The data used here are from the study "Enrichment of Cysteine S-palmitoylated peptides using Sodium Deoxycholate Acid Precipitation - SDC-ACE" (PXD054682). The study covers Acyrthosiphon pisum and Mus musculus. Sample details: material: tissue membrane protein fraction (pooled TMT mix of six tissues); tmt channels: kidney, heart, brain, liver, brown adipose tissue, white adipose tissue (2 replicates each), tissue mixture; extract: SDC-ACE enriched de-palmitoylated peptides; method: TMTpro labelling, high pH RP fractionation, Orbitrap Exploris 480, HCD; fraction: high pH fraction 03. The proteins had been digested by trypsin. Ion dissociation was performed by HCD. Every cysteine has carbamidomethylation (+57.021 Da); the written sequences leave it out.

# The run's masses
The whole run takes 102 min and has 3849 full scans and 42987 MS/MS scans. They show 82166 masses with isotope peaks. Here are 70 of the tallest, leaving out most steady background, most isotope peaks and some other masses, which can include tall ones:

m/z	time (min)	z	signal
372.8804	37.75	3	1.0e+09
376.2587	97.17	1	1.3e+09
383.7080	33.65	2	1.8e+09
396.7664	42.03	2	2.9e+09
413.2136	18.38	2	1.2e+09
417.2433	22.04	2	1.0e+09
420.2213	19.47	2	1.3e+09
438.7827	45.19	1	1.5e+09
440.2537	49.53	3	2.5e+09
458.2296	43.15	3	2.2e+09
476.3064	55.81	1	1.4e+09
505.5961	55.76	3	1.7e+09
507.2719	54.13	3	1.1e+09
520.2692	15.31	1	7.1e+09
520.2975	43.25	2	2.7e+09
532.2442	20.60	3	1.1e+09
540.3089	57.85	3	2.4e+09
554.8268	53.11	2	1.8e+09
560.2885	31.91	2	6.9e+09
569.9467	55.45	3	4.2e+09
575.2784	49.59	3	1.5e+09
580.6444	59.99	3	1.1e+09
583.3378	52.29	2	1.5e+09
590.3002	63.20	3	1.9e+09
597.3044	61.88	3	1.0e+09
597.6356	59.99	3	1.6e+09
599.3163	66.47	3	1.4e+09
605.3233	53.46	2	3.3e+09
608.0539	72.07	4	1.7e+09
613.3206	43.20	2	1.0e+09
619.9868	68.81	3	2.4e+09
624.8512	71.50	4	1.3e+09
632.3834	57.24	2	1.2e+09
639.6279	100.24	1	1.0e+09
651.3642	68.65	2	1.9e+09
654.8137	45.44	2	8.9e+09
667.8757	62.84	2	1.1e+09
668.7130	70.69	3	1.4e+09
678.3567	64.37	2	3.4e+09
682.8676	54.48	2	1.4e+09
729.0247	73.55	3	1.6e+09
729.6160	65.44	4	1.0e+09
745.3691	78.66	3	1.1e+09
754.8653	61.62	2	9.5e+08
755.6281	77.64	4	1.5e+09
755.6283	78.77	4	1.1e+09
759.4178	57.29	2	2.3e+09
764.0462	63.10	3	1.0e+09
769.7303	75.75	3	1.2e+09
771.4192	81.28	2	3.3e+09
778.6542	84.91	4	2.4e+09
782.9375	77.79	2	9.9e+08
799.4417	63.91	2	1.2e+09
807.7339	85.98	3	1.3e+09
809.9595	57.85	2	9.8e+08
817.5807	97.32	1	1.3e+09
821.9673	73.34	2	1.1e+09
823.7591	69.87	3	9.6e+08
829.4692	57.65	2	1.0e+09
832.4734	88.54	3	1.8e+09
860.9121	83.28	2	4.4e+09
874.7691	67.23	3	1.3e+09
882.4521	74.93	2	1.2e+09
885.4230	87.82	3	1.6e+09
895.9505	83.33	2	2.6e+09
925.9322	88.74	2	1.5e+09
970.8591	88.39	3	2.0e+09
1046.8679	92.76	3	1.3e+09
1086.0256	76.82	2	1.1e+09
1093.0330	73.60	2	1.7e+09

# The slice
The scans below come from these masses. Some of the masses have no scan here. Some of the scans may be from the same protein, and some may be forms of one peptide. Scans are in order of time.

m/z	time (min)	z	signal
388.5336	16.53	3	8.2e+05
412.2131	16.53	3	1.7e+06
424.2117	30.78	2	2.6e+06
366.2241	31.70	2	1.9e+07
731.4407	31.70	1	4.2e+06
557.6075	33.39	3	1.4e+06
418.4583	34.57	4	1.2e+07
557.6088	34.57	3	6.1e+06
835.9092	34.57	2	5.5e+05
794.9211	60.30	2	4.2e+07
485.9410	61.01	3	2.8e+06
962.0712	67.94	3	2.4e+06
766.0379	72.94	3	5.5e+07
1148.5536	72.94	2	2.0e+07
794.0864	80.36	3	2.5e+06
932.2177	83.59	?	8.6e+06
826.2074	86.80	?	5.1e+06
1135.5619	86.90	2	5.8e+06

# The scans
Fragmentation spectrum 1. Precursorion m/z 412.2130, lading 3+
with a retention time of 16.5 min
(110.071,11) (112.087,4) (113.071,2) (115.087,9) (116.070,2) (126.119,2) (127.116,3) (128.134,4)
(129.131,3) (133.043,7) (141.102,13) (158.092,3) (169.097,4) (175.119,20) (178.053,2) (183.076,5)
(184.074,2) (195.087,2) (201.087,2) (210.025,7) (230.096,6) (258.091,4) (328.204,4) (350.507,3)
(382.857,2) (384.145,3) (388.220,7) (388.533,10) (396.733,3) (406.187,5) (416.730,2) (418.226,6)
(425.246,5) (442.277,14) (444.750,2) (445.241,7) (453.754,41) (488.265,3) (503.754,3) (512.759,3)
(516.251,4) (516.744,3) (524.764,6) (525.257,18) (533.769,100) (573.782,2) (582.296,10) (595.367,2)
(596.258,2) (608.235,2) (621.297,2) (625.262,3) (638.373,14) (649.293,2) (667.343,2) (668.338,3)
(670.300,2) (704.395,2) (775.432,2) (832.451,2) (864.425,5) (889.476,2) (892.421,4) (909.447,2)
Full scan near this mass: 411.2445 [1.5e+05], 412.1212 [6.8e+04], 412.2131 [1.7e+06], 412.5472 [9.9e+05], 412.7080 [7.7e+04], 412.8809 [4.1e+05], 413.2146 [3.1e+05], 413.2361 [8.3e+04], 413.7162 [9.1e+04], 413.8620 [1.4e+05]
First choice: APCGGHGRPGIR
Estimated confidence: 99%
Source protein: Hyaluronan and proteoglycan link protein 2 (Hapln2, Q9ESM3)
Fragment assignments:
- 175.119: y1 +R
- 442.277: y4 +PGI
- 328.204: y6^2 +GR
- 396.733: y7^2 +H
- 425.246: y8^2 +G
- 453.754: y9^2 +G
- 533.769: y10^2 +C
- 582.296: y11^2 +P
- 388.533: y11^3
- 169.097: b2 +AP
- 158.092: y1-17
- 638.373: y6-17
- 775.432: y7-17
- 388.220: y7-17^2
- 832.451: y8-17
- 416.730: y8-17^2
- 889.476: y9-17
- 445.241: y9-17^2
- 525.257: y10-17^2
- 573.782: y11-17^2
- 141.102: a2
- 195.087: int. GH
- 230.096: int. PC-28
- 258.091: int. PC
- 110.071: imm H
- 112.087: imm R-17
- 133.043: imm C(cam)

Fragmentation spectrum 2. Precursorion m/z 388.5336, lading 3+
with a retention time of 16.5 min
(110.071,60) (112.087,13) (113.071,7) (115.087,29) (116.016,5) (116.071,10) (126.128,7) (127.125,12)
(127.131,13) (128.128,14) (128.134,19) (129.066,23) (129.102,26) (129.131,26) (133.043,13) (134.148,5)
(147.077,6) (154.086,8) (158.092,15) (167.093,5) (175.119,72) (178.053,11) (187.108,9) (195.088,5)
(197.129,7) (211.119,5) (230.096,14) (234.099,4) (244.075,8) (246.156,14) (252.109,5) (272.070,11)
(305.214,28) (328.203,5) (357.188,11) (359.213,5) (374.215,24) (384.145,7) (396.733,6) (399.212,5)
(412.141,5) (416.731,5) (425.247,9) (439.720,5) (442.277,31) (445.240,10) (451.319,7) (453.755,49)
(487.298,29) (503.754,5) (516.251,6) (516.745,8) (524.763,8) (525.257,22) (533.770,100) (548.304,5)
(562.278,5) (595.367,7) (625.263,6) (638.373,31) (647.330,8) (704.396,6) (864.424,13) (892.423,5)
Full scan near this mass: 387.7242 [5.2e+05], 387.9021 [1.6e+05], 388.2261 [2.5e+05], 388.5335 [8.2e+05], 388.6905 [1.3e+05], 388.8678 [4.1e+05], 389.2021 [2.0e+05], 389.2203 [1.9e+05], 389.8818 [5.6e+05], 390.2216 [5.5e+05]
Relative to scan 1, this peptide measures about 71.04 Da lighter. The two peak together, so the shorter may have broken off the longer in the ion source. Shared peaks include scan 1's y1, y4, y6^2, y7^2, y8^2, y9^2 and y10^2.
First choice: PCGGHGRPGIR
Estimated confidence: 99%
Source protein: Hyaluronan and proteoglycan link protein 2 (Hapln2, Q9ESM3)
Fragment assignments:
- 175.119: y1 +R
- 442.277: y4 +PGI
- 328.203: y6^2 +GR
- 396.733: y7^2 +H
- 425.247: y8^2 +G
- 453.755: y9^2 +G
- 533.770: y10^2 +C
- 158.092: y1-17
- 638.373: y6-17
- 416.731: y8-17^2
- 445.240: y9-17^2
- 525.257: y10-17^2
- 230.096: a2
- 167.093: int. GH-28
- 195.088: int. GH
- 252.109: int. GGH
- 412.141: int. CGGH
- 110.071: imm H
- 112.087: imm R-17
- 133.043: imm C(cam)

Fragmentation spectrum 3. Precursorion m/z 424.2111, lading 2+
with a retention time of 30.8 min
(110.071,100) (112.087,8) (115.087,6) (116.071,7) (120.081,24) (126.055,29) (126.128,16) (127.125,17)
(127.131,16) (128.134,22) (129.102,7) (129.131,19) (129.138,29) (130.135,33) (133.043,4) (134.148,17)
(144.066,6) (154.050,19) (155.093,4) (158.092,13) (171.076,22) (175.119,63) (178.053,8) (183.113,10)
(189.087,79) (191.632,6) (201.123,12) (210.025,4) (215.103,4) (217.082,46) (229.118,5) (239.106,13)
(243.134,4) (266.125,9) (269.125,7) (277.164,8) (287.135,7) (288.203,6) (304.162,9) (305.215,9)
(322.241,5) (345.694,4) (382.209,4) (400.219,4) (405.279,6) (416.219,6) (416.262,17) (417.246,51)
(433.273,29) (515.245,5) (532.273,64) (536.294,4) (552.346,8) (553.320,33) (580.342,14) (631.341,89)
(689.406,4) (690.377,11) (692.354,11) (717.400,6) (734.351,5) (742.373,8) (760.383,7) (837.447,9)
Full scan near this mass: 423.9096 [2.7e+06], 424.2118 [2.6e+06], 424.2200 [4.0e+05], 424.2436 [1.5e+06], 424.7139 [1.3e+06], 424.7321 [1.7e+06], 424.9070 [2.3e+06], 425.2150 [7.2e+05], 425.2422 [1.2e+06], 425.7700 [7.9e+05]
First choice: SEVDLER
Estimated confidence: 99%
Source protein: GMP reductase 1 (Gmpr, Q9DCZ1)
Fragment assignments:
- 175.119: y1 +R
- 304.162: y2 +E
- 417.246: y3 +L
- 532.273: y4 +D
- 631.341: y5 +V
- 760.383: y6 +E
- 217.082: b2 +SE
- 158.092: y1-17
- 287.135: y2-17
- 400.219: y3-17
- 515.245: y4-17
- 742.373: y6-18
- 189.087: a2
- 112.087: imm R-17

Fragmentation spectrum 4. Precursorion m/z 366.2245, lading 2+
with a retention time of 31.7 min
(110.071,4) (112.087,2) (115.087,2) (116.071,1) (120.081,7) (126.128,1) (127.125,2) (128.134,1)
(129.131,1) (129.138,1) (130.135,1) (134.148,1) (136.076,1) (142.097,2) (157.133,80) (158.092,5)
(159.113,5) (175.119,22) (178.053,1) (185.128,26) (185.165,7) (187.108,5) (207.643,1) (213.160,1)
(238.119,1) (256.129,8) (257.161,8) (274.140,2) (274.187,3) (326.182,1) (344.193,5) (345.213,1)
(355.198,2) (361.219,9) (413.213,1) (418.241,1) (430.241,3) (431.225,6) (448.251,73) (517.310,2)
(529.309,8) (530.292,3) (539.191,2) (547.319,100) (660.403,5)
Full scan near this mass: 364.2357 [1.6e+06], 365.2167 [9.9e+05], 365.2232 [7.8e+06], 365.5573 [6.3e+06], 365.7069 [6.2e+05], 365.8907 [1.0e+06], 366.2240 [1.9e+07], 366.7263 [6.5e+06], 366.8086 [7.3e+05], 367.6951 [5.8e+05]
First choice: ALVSSVR
Estimated confidence: 95%
Source protein: Albumin (Alb, P07724)
Fragment assignments:
- 175.119: y1 +R
- 274.187: y2 +V
- 361.219: y3 +S
- 448.251: y4 +S
- 547.319: y5 +V
- 660.403: y6 +L
- 185.128: b2 +AL
- 158.092: y1-17
- 257.161: y2-17
- 344.193: y3-17
- 430.241: y4-18
- 431.225: y4-17
- 529.309: y5-18
- 530.292: y5-17
- 157.133: a2
- 159.113: int. VS-28
- 185.165: int. LV-28
- 187.108: int. VS
- 213.160: int. LV
- 256.129: int. VSS-18
- 274.140: int. VSS
- 112.087: imm R-17

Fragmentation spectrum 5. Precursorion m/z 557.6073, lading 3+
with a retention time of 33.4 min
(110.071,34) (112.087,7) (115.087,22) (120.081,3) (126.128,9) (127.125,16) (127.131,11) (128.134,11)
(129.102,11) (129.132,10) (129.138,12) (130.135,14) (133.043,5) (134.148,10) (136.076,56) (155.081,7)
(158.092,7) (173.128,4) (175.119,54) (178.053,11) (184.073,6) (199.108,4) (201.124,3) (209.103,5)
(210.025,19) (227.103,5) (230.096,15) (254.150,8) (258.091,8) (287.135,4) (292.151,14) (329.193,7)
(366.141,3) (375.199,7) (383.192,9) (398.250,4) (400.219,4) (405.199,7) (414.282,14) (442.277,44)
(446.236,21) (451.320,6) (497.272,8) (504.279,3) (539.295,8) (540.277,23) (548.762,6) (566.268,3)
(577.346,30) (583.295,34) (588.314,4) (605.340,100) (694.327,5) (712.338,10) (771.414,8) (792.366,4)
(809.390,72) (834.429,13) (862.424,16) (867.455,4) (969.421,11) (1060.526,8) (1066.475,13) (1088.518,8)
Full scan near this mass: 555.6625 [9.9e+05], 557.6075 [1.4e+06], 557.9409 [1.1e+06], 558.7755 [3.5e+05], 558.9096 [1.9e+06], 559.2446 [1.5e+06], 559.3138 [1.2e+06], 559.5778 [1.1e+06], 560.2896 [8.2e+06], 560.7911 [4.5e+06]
First choice: RATIYPCPEHAAER
Estimated confidence: 99%
Source protein: V-type proton ATPase 116 kDa subunit a 4 (Atp6v0a4, Q920R6)
Fragment assignments:
- 175.119: y1 +R
- 375.199: y3 +AE
- 446.236: y4 +A
- 583.295: y5 +H
- 292.151: y5^2
- 712.338: y6 +E
- 809.390: y7 +P
- 405.199: y7^2
- 969.421: y8 +C
- 1066.475: y9 +P
- 329.193: b3 +RAT
- 442.277: b4 +I
- 605.340: b5 +Y
- 862.424: b7 +PC
- 1088.518: b9 +PE
- 158.092: y1-17
- 287.135: y2-17
- 566.268: y5-17
- 694.327: y6-18
- 792.366: y7-17
- 588.314: b5-17
- 414.282: a4
- 577.346: a5
- 834.429: a7
- 1060.526: a9
- 199.108: int. PE-28
- 209.103: int. HA
- 227.103: int. PE
- 230.096: int. PC-28
- 258.091: int. PC
- 110.071: imm H
- 112.087: imm R-17
- 133.043: imm C(cam)
- 136.076: imm Y

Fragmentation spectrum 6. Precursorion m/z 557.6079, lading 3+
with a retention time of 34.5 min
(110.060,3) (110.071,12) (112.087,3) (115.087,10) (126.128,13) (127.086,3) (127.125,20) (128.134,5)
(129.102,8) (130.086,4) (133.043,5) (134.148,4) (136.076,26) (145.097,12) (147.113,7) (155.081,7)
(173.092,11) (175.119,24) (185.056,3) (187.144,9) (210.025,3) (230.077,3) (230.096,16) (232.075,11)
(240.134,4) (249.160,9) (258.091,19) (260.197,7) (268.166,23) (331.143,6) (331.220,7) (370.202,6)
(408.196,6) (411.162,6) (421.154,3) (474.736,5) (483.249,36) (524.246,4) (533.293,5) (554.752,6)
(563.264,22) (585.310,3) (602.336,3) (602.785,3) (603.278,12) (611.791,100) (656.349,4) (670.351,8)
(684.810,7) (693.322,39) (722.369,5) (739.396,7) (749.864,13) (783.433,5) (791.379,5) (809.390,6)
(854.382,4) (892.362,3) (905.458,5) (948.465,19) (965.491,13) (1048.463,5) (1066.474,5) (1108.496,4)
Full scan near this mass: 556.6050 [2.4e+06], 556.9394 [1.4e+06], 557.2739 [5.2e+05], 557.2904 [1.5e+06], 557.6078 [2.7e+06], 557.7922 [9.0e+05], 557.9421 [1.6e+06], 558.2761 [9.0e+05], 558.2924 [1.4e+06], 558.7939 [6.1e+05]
First choice: ATIYPCPEHAAERR
Estimated confidence: 99%
Source protein: V-type proton ATPase 116 kDa subunit a 4 (Atp6v0a4, Q920R6)
Fragment assignments:
- 175.119: y1 +R
- 331.220: y2 +R
- 602.336: y5 +AAE
- 739.396: y6 +H
- 370.202: y6^2
- 965.491: y8 +PE
- 483.249: y8^2
- 563.264: y9^2 +C
- 611.791: y10^2 +P
- 693.322: y11^2 +Y
- 749.864: y12^2 +I
- 173.092: b2 +AT
- 585.310: y5-17
- 722.369: y6-17
- 948.465: y8-17
- 474.736: y8-17^2
- 1108.496: y9-17
- 554.752: y9-17^2
- 602.785: y10-18^2
- 603.278: y10-17^2
- 684.810: y11-17^2
- 791.379: y13-18^2
- 155.081: b2-18
- 268.166: b3-18
- 145.097: a2
- 230.096: int. PC-28
- 258.091: int. PC
- 421.154: int. YPC
- 110.071: imm H
- 112.087: imm R-17
- 133.043: imm C(cam)
- 136.076: imm Y

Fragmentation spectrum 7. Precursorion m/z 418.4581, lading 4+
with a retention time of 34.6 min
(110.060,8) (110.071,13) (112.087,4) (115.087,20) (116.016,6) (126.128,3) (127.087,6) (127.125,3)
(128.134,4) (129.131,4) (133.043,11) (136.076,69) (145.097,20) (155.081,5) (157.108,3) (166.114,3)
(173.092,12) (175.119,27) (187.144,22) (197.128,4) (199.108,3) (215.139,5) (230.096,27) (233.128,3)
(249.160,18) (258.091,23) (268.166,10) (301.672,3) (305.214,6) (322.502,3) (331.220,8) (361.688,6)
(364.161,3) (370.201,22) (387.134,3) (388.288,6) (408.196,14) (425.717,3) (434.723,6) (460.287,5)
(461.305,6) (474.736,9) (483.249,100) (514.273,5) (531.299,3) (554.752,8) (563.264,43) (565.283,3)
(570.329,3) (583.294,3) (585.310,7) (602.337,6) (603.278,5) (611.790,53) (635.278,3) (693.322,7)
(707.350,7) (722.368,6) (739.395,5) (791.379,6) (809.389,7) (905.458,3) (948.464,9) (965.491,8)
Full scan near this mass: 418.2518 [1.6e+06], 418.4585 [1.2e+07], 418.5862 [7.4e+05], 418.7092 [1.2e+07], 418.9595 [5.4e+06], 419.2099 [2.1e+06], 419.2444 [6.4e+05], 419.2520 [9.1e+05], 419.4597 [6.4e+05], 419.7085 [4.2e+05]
The same neutral mass as scan 6, at another charge and at about the same time. The peaks in common include scan 6's y5, y6, y6^2, y8, y8^2, y9^2, y10^2 and y11^2.
First choice: ATIYPCPEHAAERR
Estimated confidence: 99%
Source protein: V-type proton ATPase 116 kDa subunit a 4 (Atp6v0a4, Q920R6)
Fragment assignments:
- 175.119: y1 +R
- 331.220: y2 +R
- 166.114: y2^2
- 531.299: y4 +AE
- 602.337: y5 +A
- 301.672: y5^2
- 739.395: y6 +H
- 370.201: y6^2
- 434.723: y7^2 +E
- 965.491: y8 +P
- 483.249: y8^2
- 322.502: y8^3
- 563.264: y9^2 +C
- 611.790: y10^2 +P
- 408.196: y10^3
- 693.322: y11^2 +Y
- 173.092: b2 +AT
- 157.108: y1-18
- 514.273: y4-17
- 585.310: y5-17
- 722.368: y6-17
- 361.688: y6-17^2
- 425.717: y7-18^2
- 948.464: y8-17
- 474.736: y8-17^2
- 554.752: y9-17^2
- 603.278: y10-17^2
- 791.379: y13-18^2
- 155.081: b2-18
- 268.166: b3-18
- 145.097: a2
- 187.144: int. TI-28
- 197.128: int. TI-18
- 215.139: int. TI
- 230.096: int. PC-28
- 258.091: int. PC
- 364.161: int. PEH
- 387.134: int. CPE
- 635.278: int. PEHAAE
- 110.071: imm H
- 112.087: imm R-17
- 133.043: imm C(cam)
- 136.076: imm Y

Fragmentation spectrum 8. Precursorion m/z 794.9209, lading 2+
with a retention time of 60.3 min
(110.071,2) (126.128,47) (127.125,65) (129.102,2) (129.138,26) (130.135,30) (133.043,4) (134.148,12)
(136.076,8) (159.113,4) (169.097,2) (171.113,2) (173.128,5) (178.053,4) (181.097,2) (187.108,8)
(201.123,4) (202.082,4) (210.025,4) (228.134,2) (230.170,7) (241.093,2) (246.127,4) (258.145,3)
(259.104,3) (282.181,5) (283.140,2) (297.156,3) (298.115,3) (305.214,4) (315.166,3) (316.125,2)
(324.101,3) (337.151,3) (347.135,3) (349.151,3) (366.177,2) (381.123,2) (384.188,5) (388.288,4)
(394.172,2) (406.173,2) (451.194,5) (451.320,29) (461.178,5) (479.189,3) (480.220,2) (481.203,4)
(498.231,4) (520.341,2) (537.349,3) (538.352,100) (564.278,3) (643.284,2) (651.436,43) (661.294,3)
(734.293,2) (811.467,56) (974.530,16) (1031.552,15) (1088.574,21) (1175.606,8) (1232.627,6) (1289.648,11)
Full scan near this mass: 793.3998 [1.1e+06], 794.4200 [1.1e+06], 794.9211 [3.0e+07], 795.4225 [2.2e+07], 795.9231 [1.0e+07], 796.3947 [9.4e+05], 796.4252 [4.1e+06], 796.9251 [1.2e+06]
First choice: not identified

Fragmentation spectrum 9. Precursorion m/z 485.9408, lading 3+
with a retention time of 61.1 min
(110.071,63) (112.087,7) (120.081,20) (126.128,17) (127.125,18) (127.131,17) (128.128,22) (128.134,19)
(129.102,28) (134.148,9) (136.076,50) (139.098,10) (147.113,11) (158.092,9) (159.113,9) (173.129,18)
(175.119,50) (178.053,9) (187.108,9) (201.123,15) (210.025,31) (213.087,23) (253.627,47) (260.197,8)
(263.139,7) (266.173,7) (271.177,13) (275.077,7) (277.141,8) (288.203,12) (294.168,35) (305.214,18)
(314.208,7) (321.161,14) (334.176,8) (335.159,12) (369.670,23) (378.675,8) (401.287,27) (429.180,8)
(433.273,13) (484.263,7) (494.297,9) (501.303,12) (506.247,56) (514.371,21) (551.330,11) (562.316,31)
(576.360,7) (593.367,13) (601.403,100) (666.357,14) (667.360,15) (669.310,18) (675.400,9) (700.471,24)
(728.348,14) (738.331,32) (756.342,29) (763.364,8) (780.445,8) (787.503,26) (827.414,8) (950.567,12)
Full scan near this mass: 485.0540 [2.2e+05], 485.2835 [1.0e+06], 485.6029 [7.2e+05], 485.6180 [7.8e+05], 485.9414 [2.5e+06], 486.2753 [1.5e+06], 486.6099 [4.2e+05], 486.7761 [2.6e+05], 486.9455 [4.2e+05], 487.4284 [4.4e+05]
First choice: RHPDYSVSLLLR
Estimated confidence: 99%
Source protein: Albumin (Alb, P07724)
Fragment assignments:
- 175.119: y1 +R
- 288.203: y2 +L
- 401.287: y3 +L
- 514.371: y4 +L
- 601.403: y5 +S
- 700.471: y6 +V
- 787.503: y7 +S
- 950.567: y8 +Y
- 294.168: b2 +RH
- 506.247: b4 +PD
- 253.627: b4^2
- 669.310: b5 +Y
- 335.159: b5^2
- 756.342: b6 +S
- 378.675: b6^2
- 158.092: y1-17
- 271.177: y2-17
- 277.141: b2-17
- 187.108: b3-18^2
- 738.331: b6-18
- 369.670: b6-18^2
- 266.173: a2
- 728.348: a6
- 173.129: int. SL-28
- 201.123: int. SL
- 213.087: int. PD
- 314.208: int. SLL
- 110.071: imm H
- 112.087: imm R-17
- 136.076: imm Y

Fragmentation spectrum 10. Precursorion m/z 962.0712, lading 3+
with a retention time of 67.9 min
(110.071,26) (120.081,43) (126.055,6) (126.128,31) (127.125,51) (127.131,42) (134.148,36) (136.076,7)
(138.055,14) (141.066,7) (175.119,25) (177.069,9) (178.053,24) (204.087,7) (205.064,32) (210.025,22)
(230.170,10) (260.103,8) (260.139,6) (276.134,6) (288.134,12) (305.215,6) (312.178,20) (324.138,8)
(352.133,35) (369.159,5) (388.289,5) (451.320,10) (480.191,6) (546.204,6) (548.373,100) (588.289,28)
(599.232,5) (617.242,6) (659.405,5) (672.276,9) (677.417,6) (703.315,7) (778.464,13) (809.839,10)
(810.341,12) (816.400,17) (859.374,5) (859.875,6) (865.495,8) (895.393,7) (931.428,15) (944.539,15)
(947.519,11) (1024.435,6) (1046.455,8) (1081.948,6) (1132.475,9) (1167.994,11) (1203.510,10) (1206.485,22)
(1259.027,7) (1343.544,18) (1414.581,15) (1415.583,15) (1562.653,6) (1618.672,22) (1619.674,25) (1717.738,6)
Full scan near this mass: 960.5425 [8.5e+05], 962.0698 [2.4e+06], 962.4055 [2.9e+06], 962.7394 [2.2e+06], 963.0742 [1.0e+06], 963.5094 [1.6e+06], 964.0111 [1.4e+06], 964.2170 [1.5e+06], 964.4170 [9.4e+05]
First choice: M[Oxidation]GFQAATDEEAVGFAHCDDLDFEHR
Estimated confidence: 99%
Source protein: Vesicular inhibitory amino acid transporter (Slc32a1, O35633)
Fragment assignments:
- 175.119: y1 +R
- 312.178: y2 +H
- 588.289: y4 +FE
- 703.315: y5 +D
- 816.400: y6 +L
- 931.428: y7 +D
- 1046.455: y8 +D
- 1206.485: y9 +C
- 1343.544: y10 +H
- 672.276: y10^2
- 1414.581: y11 +A
- 1618.672: y13 +GF
- 809.839: y13^2
- 1717.738: y14 +V
- 859.374: y14^2
- 205.064: b2 +M[Oxidation]G
- 352.133: b3 +F
- 480.191: b4 +Q
- 141.066: b2-64
- 288.134: b3-64
- 177.069: a2
- 324.138: a3
- 276.134: int. GFA
- 110.071: imm H
- 120.081: imm F
- 810.341: y13^2 M+1
- 859.875: y14^2 M+1
- 1415.583: y11 M+1
- 1619.674: y13 M+1

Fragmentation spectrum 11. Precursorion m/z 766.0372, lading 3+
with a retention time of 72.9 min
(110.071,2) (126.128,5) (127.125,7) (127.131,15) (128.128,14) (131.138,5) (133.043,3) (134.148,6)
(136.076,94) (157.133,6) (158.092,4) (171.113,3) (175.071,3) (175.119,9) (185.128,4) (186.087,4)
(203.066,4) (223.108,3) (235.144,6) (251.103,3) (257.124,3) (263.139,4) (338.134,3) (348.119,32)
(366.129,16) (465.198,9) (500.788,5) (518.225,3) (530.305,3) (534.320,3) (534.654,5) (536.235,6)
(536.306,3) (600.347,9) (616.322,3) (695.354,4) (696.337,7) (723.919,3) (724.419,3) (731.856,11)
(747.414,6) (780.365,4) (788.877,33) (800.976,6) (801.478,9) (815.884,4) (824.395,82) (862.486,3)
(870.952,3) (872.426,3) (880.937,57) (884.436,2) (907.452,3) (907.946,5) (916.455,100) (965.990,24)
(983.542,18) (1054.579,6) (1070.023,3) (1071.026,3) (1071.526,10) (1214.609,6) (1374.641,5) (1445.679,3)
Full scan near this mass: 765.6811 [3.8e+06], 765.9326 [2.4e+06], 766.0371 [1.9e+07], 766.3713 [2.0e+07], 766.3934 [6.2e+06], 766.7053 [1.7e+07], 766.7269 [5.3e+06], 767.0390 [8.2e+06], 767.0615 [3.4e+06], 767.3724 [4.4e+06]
First choice: DSYVAIANACCAPRFPTLGGR
Estimated confidence: 99%
Source protein: Vesicular inhibitory amino acid transporter (Slc32a1, O35633)
Fragment assignments:
- 175.119: y1 +R
- 600.347: y6
- 747.414: y7 +F
- 500.788: y9^2 +PR
- 536.306: y10^2 +A
- 616.322: y11^2 +C
- 696.337: y12^2 +C
- 731.856: y13^2 +A
- 788.877: y14^2 +N
- 824.395: y15^2 +A
- 880.937: y16^2 +I
- 916.455: y17^2 +A
- 965.990: y18^2 +V
- 203.066: b2 +DS
- 366.129: b3 +Y
- 465.198: b4 +V
- 536.235: b5 +A
- 158.092: y1-17
- 983.542: y9-17
- 1054.579: y10-17
- 1214.609: y11-17
- 1374.641: y12-17
- 1445.679: y13-17
- 780.365: y14-17^2
- 815.884: y15-17^2
- 872.426: y16-17^2
- 907.452: y17-18^2
- 907.946: y17-17^2
- 348.119: b3-18
- 518.225: b5-18
- 175.071: a2
- 338.134: a3
- 157.133: int. AI-28
- 171.113: int. VA
- 185.128: int. AI
- 186.087: int. AN
- 223.108: int. SY-28
- 235.144: int. YV-28
- 251.103: int. SY
- 257.124: int. ANA
- 263.139: int. YV
- 133.043: imm C(cam)
- 136.076: imm Y

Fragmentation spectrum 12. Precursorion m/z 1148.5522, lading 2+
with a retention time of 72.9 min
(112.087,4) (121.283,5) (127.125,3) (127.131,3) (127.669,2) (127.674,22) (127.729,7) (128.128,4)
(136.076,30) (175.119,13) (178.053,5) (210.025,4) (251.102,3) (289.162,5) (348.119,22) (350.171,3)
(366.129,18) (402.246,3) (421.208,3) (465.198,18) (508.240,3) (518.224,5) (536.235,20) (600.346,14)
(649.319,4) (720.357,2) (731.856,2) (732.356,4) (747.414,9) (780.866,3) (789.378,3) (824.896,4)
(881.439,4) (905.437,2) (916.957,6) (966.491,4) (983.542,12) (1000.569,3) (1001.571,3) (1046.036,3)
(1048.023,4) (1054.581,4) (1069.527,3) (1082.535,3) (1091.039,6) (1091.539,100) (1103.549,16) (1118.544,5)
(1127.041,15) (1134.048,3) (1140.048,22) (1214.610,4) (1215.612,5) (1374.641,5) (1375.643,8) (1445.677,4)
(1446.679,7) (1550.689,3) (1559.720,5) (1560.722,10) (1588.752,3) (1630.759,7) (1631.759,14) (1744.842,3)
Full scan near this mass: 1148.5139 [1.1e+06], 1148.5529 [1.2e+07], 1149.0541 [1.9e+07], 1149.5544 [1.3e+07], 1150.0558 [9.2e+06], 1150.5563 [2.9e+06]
Same neutral mass as scan 11, in a different charge state and at about the same time. The peaks in common include scan 11's b3, b4, b5, y1, y6, y7 and y13^2.
First choice: DSYVAIANACCAPRFPTLGGR
Estimated confidence: 99%
Source protein: Vesicular inhibitory amino acid transporter (Slc32a1, O35633)
Fragment assignments:
- 175.119: y1 +R
- 289.162: y3 +GG
- 402.246: y4 +L
- 600.346: y6 +PT
- 747.414: y7 +F
- 1000.569: y9 +PR
- 731.856: y13^2
- 1091.039: y20^2
- 366.129: b3 +DSY
- 465.198: b4 +V
- 536.235: b5 +A
- 649.319: b6 +I
- 720.357: b7 +A
- 905.437: b9 +NA
- 983.542: y9-17
- 1054.581: y10-17
- 1214.610: y11-17
- 1374.641: y12-17
- 1445.677: y13-17
- 1559.720: y14-17
- 1630.759: y15-17
- 1082.535: y20-17^2
- 348.119: b3-18
- 518.224: b5-18
- 508.240: a5
- 1140.048: precursor-17^2
- 251.102: int. SY
- 350.171: int. SYV
- 421.208: int. SYVA
- 112.087: imm R-17
- 136.076: imm Y
- 732.356: y13^2 M+1
- 1001.571: y9 M+1
- 1215.612: y11-17 M+1
- 1375.643: y12-17 M+1
- 1446.679: y13-17 M+1

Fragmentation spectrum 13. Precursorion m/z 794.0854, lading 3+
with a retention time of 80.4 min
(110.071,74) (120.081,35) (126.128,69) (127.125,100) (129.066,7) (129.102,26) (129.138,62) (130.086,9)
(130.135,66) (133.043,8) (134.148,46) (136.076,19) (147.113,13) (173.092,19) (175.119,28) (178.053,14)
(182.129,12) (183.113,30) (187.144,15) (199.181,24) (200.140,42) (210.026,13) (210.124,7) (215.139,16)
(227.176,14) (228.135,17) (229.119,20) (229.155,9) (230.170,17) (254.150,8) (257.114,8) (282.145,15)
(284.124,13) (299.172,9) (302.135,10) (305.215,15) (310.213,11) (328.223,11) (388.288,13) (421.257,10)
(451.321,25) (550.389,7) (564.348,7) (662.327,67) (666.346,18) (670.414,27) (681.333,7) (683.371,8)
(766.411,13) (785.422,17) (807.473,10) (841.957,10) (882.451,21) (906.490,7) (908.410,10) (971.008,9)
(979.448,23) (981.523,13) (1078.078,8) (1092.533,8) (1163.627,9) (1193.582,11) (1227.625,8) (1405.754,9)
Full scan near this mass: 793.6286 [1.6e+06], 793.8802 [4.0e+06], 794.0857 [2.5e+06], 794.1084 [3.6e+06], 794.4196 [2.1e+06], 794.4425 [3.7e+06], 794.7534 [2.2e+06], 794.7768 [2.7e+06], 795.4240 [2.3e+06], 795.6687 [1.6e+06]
First choice: QVAAGGSAGLVEICLM[Oxidation]HPLDVVK
Estimated confidence: 90%
Source protein: Mitochondrial 2-oxodicarboxylate carrier (Slc25a21, Q8BZ09)
Fragment assignments:
- 147.113: y1 +K
- 670.414: y6
- 807.473: y7 +H
- 1227.625: y10 +CLM[Oxidation]
- 228.135: b2 +QV
- 299.172: b3 +A
- 129.102: y1-18
- 130.086: y1-17
- 229.155: y2-17
- 328.223: y3-17
- 1163.627: y10-64
- 1405.754: y12-64
- 210.124: b2-18
- 282.145: b3-17
- 681.333: b9-18
- 200.140: a2
- 110.071: imm H
- 133.043: imm C(cam)

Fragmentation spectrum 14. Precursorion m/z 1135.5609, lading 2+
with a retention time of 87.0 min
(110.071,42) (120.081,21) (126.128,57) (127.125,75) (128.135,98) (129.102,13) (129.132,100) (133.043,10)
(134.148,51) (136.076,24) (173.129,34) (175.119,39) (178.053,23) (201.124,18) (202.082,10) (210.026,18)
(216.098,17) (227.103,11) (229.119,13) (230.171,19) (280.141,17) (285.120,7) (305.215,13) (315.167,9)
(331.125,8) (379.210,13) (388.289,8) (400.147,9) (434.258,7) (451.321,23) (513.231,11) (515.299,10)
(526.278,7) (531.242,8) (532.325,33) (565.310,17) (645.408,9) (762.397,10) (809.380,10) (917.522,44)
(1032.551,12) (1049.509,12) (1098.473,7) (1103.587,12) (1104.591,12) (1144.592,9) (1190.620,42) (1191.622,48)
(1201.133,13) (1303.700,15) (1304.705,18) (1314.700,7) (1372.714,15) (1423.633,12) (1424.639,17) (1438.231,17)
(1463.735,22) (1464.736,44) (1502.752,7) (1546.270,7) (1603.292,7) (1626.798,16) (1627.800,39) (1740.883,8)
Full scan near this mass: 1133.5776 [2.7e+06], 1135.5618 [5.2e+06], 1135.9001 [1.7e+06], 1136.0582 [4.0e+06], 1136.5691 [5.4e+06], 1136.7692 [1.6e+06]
First choice: LDSQSLYCISADGSQLPLFR
Estimated confidence: 99%
Source protein: NT-3 growth factor receptor (Ntrk3, Q6VNS1)
Fragment assignments:
- 175.119: y1 +R
- 532.325: y4 +PLF
- 645.408: y5 +L
- 917.522: y8 +GSQ
- 1032.551: y9 +D
- 1103.587: y10 +A
- 1190.620: y11 +S
- 1303.700: y12 +I
- 1463.735: y13 +C
- 1626.798: y14 +Y
- 229.119: b2 +LD
- 531.242: b5 +SQS
- 515.299: y4-17
- 513.231: b5-18
- 201.124: a2
- 331.125: int. DSQ
- 120.081: imm F
- 133.043: imm C(cam)
- 136.076: imm Y
- 1104.591: y10 M+1
- 1191.622: y11 M+1
- 1304.705: y12 M+1

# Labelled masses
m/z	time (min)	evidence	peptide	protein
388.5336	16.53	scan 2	PCGGHGRPGIR	Hapln2
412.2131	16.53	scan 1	APCGGHGRPGIR	Hapln2
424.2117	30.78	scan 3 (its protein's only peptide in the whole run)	SEVDLER	Gmpr (rests on one peptide)
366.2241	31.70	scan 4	ALVSSVR	Alb
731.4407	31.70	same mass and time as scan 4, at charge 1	ALVSSVR	Alb
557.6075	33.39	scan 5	RATIYPCPEHAAER	Atp6v0a4
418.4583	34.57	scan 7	ATIYPCPEHAAERR	Atp6v0a4
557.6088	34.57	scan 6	ATIYPCPEHAAERR	Atp6v0a4
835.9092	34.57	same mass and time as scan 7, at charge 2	ATIYPCPEHAAERR	Atp6v0a4
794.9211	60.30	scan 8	unlabelled	-
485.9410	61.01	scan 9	RHPDYSVSLLLR	Alb
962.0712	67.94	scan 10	M[Oxidation]GFQAATDEEAVGFAHCDDLDFEHR	Slc32a1
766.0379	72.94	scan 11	DSYVAIANACCAPRFPTLGGR	Slc32a1
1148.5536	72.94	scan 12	DSYVAIANACCAPRFPTLGGR	Slc32a1
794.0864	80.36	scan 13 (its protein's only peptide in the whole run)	QVAAGGSAGLVEICLM[Oxidation]HPLDVVK	Slc25a21 (rests on one peptide)
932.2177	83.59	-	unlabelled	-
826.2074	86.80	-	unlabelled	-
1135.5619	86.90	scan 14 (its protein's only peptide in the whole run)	LDSQSLYCISADGSQLPLFR	Ntrk3 (rests on one peptide)

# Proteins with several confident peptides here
- Scans 1 and 2: 2 peptides of Hyaluronan and proteoglycan link protein 2 (Hapln2, Q9ESM3). These scans cover residues 214-225 of its 341 residues.
- Scans 4 and 9: 2 peptides of Albumin (Alb, P07724). These scans cover residues 213-219 and 361-372 of its 608 residues.
- Scans 5, 6 and 7: 2 peptides of V-type proton ATPase 116 kDa subunit a 4 (Atp6v0a4, Q920R6). These scans cover residues 243-257 of its 833 residues.
- Scans 10, 11 and 12: 2 peptides of Vesicular inhibitory amino acid transporter (Slc32a1, O35633). These scans cover residues 31-55 and 184-204 of its 525 residues.